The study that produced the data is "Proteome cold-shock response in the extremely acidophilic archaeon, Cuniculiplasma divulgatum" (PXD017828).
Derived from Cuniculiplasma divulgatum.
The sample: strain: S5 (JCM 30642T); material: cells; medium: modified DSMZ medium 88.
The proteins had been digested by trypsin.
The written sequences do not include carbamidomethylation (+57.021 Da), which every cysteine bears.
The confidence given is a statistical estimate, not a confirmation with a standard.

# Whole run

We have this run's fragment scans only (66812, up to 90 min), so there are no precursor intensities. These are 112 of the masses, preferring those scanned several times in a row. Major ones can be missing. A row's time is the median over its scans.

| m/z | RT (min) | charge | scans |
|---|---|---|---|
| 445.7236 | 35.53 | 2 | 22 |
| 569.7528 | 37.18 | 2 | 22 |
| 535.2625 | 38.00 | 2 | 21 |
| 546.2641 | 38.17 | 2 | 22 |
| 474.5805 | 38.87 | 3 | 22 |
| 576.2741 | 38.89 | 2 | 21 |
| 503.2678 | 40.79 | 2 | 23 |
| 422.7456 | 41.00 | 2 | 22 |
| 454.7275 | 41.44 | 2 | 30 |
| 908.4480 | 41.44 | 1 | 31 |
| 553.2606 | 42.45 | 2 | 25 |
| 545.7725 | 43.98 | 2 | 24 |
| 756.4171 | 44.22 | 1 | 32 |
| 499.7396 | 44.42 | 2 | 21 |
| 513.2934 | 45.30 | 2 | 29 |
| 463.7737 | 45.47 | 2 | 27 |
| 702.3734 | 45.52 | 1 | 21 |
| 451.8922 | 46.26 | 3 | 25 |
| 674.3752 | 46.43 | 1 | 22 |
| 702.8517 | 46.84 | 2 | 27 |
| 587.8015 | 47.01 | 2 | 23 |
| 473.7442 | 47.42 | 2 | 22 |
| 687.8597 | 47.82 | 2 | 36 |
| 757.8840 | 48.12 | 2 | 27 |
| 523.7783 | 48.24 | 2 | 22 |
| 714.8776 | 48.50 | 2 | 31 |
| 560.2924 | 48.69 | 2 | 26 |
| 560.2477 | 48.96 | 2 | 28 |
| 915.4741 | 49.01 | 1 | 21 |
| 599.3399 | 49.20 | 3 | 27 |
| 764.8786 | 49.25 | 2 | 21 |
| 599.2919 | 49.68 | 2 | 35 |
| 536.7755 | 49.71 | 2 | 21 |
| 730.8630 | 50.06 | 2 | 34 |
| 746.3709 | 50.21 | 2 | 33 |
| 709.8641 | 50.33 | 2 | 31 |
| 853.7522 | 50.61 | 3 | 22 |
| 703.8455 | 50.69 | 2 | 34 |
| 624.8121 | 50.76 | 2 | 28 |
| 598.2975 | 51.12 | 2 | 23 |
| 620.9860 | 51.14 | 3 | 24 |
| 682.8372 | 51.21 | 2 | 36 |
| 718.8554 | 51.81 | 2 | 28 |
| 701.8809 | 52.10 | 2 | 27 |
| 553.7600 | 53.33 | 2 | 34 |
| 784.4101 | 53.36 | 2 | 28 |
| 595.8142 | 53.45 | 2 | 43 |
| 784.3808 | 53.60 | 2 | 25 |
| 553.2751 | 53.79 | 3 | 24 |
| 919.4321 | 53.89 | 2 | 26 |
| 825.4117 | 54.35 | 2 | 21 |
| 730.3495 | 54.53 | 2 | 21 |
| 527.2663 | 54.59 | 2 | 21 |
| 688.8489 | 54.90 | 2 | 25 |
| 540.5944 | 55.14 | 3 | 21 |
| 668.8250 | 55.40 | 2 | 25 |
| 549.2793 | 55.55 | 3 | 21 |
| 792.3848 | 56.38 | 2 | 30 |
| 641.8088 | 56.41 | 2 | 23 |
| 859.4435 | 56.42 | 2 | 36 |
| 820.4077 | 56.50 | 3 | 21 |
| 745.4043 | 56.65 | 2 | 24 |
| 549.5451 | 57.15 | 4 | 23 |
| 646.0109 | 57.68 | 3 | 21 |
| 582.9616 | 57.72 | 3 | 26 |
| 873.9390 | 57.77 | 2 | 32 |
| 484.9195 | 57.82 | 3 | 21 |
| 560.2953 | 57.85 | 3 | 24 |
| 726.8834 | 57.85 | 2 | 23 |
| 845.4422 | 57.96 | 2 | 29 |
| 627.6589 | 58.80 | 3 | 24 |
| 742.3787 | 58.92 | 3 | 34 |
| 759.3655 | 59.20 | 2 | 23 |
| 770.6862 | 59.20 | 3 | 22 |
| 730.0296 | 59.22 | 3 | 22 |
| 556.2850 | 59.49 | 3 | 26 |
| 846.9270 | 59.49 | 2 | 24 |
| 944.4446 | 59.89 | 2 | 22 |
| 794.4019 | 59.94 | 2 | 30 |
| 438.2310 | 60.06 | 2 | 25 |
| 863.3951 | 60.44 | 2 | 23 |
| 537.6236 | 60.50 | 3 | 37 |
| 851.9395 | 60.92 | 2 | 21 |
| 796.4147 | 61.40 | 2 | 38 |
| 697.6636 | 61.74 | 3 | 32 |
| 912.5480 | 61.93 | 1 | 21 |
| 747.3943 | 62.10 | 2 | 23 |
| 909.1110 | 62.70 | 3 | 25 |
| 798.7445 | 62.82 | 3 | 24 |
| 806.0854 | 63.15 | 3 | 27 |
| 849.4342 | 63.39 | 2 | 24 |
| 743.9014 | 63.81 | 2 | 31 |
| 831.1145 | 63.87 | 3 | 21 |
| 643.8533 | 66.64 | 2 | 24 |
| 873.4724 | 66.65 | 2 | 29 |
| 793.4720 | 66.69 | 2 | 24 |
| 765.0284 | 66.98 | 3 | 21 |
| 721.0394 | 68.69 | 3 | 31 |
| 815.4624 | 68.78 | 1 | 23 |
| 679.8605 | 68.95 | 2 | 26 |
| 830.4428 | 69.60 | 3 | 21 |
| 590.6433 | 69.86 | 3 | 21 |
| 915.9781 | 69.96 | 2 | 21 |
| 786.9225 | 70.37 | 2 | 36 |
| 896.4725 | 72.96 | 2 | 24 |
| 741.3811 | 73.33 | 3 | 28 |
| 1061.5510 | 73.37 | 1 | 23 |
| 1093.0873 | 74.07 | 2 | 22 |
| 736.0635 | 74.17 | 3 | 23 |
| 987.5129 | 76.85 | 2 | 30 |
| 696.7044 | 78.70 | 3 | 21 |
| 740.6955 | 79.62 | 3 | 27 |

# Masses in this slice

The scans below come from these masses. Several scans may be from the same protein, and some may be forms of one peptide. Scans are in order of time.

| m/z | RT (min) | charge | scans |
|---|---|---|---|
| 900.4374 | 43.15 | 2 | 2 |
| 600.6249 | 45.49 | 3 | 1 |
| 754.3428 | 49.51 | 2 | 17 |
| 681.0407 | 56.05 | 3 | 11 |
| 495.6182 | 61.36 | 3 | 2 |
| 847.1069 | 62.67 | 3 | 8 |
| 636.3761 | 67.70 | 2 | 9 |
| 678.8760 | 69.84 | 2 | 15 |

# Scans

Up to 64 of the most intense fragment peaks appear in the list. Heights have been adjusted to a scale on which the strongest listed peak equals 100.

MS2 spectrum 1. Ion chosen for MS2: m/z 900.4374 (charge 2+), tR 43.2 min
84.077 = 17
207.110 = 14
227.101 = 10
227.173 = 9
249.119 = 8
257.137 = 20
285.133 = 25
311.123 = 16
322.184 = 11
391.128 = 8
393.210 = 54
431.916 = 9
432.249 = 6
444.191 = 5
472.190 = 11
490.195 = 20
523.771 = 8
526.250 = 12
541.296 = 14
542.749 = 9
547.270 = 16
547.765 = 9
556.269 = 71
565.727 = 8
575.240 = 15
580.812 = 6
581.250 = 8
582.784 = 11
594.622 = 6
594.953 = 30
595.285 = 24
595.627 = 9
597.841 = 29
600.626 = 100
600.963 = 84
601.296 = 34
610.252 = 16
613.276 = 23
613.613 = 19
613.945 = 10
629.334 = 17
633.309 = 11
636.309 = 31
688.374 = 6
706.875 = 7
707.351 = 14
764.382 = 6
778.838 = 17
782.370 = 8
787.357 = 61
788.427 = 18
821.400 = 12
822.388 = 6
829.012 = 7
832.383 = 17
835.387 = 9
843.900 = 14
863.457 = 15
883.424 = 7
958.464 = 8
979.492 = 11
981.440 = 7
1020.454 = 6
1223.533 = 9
Call: ILVNHGESENAQDFAR (confidence 90%)
Labelled peaks:
m/z 227.173: b2
m/z 547.270: b10^2
m/z 575.240: y10-NH3^2
m/z 582.784: b11^2
m/z 636.309: y5
m/z 707.351: y6
m/z 778.838: y14-NH3^2
m/z 787.357: y14^2
m/z 821.400: y7
m/z 835.387: y15-NH3^2
m/z 843.900: y15^2
m/z 979.492: b9
m/z 1020.454: y9-NH3
m/z 1223.533: y11

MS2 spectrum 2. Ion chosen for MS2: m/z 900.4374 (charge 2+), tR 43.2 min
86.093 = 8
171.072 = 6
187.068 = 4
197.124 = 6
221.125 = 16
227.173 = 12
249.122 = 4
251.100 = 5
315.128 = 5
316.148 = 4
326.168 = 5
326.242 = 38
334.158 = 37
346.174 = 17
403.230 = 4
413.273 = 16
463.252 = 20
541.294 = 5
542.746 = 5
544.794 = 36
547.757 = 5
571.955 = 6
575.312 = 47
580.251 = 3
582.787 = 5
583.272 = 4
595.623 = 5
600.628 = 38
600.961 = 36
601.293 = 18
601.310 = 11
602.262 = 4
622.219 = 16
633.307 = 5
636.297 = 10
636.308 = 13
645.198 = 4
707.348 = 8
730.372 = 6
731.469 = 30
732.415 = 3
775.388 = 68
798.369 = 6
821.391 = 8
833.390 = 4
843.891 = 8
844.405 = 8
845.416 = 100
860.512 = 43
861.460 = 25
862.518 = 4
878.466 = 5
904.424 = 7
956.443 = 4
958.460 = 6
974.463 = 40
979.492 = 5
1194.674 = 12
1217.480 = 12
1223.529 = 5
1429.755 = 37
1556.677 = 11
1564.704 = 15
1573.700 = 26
Same precursor as scan 1 and at about the same time. Shared peaks include that scan's b2, b9, b11^2, y5, y6, y7, y11 and y15^2.
Call: ILVNHGESENAQDFAR (confidence 90%)
Labelled peaks:
m/z 227.173: b2
m/z 326.242: b3
m/z 582.787: b11^2
m/z 636.308: y5
m/z 707.348: y6
m/z 821.391: y7
m/z 843.891: y15^2
m/z 979.492: b9
m/z 1223.529: y11
m/z 1556.677: y14-NH3
m/z 1573.700: y14

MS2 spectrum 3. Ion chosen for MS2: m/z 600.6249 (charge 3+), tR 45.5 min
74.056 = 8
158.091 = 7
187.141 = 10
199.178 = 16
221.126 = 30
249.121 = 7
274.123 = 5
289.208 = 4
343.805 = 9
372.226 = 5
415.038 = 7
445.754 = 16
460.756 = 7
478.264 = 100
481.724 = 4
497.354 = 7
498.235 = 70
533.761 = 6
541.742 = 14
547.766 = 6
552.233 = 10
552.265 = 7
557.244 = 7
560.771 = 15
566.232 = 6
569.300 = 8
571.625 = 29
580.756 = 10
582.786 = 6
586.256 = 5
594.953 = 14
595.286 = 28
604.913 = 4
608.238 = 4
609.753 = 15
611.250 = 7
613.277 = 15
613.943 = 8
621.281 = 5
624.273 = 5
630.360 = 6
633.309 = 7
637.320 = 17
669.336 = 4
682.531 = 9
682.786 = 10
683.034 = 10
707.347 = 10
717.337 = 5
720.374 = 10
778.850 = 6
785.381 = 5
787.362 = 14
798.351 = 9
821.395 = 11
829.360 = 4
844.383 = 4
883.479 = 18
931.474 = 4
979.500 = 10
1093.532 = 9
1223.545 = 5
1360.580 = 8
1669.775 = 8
Same neutral mass as scan 1, in a different charge state, but 2 min later. Recurring here: that scan's b9, b11^2, y6, y7, y11 and y14^2.
Call: ILVNHGESENAQDFAR (confidence 90%)
Labelled peaks:
m/z 158.091: y1-NH3
m/z 199.178: a2
m/z 481.724: b9-NH3^2
m/z 582.786: b11^2
m/z 594.953: parent-NH3^3
m/z 595.286: parent-NH3^3 M+1
m/z 707.347: y6
m/z 778.850: y14-NH3^2
m/z 787.362: y14^2
m/z 821.395: y7
m/z 979.500: b9
m/z 1093.532: b10
m/z 1223.545: y11
m/z 1360.580: y12
m/z 1669.775: y15-NH3

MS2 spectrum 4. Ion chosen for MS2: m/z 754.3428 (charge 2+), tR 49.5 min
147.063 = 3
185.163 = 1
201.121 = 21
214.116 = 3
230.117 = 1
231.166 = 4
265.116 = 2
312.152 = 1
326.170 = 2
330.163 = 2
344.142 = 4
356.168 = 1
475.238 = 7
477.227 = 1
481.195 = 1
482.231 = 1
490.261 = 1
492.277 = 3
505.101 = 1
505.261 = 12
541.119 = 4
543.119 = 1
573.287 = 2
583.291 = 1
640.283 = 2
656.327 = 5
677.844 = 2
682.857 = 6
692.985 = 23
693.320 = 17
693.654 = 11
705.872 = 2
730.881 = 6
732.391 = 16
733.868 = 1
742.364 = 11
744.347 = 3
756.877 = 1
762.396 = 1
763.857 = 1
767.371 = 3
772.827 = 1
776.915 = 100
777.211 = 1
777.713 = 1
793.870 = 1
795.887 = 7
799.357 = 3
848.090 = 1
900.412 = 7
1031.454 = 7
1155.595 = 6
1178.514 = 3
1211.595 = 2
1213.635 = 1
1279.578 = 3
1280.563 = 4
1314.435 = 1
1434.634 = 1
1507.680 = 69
Call: VETFMTESTYSGR (confidence 90%)
Labelled peaks:
m/z 201.121: a2
m/z 312.152: b3-H2O
m/z 330.163: b3
m/z 477.227: b4
m/z 482.231: y4
m/z 583.291: y5
m/z 640.283: y11^2
m/z 799.357: y7
m/z 900.412: y8
m/z 1031.454: y9
m/z 1178.514: y10
m/z 1279.578: y11
m/z 1507.680: parent

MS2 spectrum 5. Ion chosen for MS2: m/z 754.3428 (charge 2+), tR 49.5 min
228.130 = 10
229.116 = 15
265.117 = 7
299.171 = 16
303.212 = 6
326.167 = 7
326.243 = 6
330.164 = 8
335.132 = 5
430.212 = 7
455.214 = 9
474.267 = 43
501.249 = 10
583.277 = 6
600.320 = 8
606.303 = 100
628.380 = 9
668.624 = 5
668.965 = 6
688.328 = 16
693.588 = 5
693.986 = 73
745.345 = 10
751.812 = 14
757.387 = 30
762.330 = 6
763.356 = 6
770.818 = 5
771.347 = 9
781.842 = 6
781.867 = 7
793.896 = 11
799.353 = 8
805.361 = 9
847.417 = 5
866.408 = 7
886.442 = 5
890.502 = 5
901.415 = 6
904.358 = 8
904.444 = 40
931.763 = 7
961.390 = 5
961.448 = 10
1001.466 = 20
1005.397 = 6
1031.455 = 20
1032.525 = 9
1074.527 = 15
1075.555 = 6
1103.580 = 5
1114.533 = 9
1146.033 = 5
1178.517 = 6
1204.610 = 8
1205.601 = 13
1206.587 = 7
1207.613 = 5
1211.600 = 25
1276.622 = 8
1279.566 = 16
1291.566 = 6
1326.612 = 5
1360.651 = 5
The same precursor as scan 4 and at about the same time. Shared peaks include that scan's b3, y5, y7, y9, y10 and y11.
Call: VETFMTESTYSGR (confidence 90%)
Labelled peaks:
m/z 229.116: b2
m/z 330.164: b3
m/z 583.277: y5
m/z 745.345: parent-H2O^2
m/z 799.353: y7
m/z 1031.455: y9
m/z 1178.517: y10
m/z 1279.566: y11

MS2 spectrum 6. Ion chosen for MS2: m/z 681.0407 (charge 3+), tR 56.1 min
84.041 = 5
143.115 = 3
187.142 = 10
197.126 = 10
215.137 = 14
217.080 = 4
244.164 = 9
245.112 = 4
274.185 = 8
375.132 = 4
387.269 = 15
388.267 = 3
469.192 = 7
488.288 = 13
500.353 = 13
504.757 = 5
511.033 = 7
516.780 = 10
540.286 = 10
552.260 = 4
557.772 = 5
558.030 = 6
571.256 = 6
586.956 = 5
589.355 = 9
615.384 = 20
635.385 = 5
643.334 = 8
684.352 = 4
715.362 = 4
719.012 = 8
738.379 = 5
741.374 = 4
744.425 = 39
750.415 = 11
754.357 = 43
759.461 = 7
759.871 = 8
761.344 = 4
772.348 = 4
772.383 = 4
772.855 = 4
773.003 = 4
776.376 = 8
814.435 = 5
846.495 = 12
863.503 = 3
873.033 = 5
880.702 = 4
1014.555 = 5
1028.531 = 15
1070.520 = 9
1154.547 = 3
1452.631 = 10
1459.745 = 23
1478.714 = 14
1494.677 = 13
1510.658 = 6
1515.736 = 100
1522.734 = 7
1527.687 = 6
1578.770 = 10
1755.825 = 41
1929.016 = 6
Call: IFIRPDPSILKDEDQVR (confidence 60%)
Labelled peaks:
m/z 274.185: y2
m/z 761.344: y6

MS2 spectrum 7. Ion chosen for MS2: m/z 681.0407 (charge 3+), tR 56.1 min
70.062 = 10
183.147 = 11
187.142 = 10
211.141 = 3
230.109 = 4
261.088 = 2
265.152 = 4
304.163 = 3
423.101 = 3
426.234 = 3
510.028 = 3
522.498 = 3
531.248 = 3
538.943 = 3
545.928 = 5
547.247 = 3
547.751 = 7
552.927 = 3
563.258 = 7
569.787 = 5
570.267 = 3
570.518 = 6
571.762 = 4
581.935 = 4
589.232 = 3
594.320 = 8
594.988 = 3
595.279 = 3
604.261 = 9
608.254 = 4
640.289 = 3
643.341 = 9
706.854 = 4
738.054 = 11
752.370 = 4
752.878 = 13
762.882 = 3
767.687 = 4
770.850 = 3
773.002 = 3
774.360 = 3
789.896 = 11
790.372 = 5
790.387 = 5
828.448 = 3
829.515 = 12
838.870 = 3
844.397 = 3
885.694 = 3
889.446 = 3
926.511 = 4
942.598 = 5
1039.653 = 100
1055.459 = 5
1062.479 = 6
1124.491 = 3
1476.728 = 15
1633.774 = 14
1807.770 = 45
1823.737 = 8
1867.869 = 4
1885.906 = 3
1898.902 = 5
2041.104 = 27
Call: IFIRPDPSILKDEDQVR (confidence 60%)
Labelled peaks:
m/z 594.320: y15^3
m/z 643.341: y16^3
m/z 889.446: y7
m/z 926.511: b8
m/z 2041.104: parent

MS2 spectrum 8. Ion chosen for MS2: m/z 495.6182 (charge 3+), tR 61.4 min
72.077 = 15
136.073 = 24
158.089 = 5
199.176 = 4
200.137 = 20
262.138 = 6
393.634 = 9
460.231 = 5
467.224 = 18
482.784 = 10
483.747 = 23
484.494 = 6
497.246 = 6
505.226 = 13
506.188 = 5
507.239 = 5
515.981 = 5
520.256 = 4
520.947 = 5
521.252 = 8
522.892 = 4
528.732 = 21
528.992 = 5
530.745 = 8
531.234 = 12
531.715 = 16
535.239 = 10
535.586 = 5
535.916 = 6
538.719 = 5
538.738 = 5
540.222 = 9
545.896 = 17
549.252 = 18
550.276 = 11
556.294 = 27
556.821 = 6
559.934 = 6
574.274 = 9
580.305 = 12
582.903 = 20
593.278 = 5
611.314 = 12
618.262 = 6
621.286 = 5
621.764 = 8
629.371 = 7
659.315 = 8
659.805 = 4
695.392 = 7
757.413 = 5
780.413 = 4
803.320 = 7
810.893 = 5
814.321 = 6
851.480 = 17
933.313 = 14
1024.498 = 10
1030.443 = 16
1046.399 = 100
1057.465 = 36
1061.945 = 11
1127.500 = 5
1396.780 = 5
Call: KDASEILVNIINR (confidence 90%)
Labelled peaks:
m/z 158.089: b3^2
m/z 531.234: b5
m/z 629.371: y5
m/z 757.413: b7

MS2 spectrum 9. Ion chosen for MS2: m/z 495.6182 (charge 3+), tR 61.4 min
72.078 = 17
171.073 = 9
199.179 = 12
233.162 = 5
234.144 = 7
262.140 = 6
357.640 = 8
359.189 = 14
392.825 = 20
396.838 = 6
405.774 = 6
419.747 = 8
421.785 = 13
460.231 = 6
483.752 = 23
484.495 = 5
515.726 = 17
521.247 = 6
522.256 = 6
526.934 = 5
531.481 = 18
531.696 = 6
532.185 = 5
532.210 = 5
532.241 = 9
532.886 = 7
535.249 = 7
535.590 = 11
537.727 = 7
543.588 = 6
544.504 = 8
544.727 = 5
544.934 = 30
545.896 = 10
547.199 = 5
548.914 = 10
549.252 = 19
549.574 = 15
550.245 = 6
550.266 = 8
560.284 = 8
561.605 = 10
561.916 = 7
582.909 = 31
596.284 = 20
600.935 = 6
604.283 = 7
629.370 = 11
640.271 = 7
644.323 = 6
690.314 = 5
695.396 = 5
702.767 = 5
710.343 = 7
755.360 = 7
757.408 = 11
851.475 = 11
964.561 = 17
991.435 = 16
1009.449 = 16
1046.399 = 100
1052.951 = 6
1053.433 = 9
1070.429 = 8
Call: KDASEILVNIINR (confidence 90%)
Labelled peaks:
m/z 629.370: y5
m/z 644.323: b6
m/z 757.408: b7

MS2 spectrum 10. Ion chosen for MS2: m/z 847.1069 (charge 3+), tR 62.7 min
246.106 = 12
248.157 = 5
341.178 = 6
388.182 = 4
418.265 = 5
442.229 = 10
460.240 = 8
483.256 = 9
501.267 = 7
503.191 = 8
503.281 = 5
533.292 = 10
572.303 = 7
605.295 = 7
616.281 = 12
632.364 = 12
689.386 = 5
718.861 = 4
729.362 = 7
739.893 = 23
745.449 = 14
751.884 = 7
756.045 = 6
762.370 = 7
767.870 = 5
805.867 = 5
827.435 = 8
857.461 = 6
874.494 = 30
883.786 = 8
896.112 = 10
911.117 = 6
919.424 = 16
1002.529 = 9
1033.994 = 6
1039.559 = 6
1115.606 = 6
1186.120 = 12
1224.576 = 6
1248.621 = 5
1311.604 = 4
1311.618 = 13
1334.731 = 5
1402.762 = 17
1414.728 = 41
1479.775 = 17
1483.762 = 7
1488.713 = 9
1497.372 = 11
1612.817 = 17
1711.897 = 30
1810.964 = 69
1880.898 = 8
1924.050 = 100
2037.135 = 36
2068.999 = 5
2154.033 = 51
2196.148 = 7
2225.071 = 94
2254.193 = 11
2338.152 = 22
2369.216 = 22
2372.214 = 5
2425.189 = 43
Call: EPM(+15.99)NSIKIFNNLLLELTGFDSK (confidence 50%)
Labelled peaks: none made

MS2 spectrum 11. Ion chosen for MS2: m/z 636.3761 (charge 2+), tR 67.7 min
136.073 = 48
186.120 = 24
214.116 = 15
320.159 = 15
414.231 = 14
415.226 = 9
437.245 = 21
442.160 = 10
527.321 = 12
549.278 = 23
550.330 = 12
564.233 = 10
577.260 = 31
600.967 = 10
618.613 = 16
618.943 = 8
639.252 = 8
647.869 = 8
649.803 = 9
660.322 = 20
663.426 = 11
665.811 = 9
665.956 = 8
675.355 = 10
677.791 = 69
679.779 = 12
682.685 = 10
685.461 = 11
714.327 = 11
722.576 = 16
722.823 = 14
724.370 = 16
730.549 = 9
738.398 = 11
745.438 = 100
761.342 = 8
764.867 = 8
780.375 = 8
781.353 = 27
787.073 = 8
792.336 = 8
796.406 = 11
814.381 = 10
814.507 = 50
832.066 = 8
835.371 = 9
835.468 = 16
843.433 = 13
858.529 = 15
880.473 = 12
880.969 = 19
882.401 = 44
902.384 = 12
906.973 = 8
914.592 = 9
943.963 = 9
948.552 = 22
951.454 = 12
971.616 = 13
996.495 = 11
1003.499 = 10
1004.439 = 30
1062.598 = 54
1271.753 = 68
Call: GGSVLIPVFAVGR (confidence 90%)
Labelled peaks:
m/z 414.231: b5
m/z 527.321: b6
m/z 745.438: y7
m/z 858.529: y8
m/z 971.616: y9
m/z 1271.753: parent

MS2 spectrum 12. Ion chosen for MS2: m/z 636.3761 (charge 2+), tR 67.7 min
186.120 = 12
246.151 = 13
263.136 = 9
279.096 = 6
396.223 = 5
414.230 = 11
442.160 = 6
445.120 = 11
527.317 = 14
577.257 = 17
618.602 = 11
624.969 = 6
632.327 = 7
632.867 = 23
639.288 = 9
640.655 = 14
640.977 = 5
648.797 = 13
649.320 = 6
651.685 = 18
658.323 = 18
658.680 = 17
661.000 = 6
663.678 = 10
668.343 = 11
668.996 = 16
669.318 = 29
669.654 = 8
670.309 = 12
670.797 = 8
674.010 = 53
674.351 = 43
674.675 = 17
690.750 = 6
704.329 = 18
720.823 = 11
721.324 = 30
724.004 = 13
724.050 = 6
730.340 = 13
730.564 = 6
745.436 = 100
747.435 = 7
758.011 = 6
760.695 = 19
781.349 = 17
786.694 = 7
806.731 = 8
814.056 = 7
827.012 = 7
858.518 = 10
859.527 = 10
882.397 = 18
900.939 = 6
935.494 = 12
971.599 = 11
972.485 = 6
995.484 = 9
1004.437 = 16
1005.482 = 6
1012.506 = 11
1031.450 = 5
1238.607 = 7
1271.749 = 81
The same precursor as scan 11 and at about the same time. Recurring here: that scan's b5, b6, y7, y8 and y9.
Call: GGSVLIPVFAVGR (confidence 90%)
Labelled peaks:
m/z 396.223: b5-H2O
m/z 414.230: b5
m/z 527.317: b6
m/z 745.436: y7
m/z 858.518: y8
m/z 859.527: y8 M+1
m/z 971.599: y9
m/z 1271.749: parent

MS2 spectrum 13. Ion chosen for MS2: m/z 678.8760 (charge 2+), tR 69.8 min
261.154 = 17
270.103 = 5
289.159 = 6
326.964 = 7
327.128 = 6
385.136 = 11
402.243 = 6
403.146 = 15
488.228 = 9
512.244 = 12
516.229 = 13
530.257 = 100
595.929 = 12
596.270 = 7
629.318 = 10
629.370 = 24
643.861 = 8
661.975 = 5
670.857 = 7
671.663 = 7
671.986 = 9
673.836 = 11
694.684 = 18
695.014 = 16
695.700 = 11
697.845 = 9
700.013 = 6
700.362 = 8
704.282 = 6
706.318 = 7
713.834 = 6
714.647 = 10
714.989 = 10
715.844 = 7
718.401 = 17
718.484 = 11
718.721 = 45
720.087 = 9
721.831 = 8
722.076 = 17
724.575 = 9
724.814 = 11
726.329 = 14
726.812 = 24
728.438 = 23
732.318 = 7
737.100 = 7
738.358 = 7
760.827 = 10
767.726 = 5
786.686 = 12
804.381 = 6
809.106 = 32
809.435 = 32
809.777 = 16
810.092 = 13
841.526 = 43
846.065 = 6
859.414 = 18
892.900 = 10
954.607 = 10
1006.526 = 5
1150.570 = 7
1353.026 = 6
Compared with scan 8, the neutral mass is about 128.10 Da lighter. The peaks in common include that scan's y5. Moved by the same mass: scan 8's b5 to 403.146 (b4 here), b7 to 629.318 (b6 here).
Call: DASEILVNIINR (confidence 99%)
Labelled peaks:
m/z 289.159: y2
m/z 385.136: b4-H2O
m/z 402.243: y3
m/z 403.146: b4
m/z 516.229: b5
m/z 629.318: b6
m/z 629.370: y5
m/z 728.438: y6
m/z 841.526: y7
m/z 954.607: y8

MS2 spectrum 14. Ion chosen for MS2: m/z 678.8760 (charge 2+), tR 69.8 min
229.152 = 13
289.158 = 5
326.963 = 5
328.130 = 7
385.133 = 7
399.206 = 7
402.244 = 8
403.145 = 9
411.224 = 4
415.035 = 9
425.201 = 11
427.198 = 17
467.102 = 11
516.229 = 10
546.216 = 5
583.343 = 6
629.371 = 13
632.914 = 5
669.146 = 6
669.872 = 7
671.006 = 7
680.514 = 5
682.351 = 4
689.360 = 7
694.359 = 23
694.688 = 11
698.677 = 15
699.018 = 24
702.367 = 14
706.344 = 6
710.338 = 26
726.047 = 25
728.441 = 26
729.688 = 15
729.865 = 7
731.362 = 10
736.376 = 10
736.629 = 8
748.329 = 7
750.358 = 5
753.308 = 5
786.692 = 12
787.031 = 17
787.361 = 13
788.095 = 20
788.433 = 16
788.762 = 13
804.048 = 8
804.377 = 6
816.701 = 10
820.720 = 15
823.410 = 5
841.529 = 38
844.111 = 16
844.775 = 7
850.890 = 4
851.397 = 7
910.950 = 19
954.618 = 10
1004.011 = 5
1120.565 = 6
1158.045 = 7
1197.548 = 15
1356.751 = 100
The same precursor as scan 13 and at about the same time. The peaks in common include scan 13's b4, b5, y2, y3, y5, y6, y7 and y8.
Call: DASEILVNIINR (confidence 99%)
Labelled peaks:
m/z 289.158: y2
m/z 385.133: b4-H2O
m/z 402.244: y3
m/z 403.145: b4
m/z 516.229: b5
m/z 629.371: y5
m/z 669.872: parent-H2O^2
m/z 728.441: y6
m/z 841.529: y7
m/z 954.618: y8
m/z 1356.751: parent

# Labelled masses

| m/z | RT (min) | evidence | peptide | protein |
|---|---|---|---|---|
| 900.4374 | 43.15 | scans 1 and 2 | ILVNHGESENAQDFAR | fttA |
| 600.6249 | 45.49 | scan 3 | ILVNHGESENAQDFAR | fttA |
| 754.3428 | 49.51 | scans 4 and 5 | VETFMTESTYSGR | fttA |
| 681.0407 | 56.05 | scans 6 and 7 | IFIRPDPSILKDEDQVR (uncertain) | fttA, if the peptide is right |
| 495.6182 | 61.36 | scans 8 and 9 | KDASEILVNIINR | fttA |
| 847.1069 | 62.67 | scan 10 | EPM(+15.99)NSIKIFNNLLLELTGFDSK (only a guess) | - |
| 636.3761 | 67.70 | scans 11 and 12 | GGSVLIPVFAVGR | fttA |
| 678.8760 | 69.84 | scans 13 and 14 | DASEILVNIINR | fttA |

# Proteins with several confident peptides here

- Scans 1, 2, 3, 4, 5, 8, 9, 11, 12, 13 and 14: 5 peptides of Transcription termination factor FttA (fttA, A0A1N5UWI3). These scans cover residues 375-387, 395-407, 412-424 and 603-618 of its 640 residues. Scans 6 and 7 may belong here too.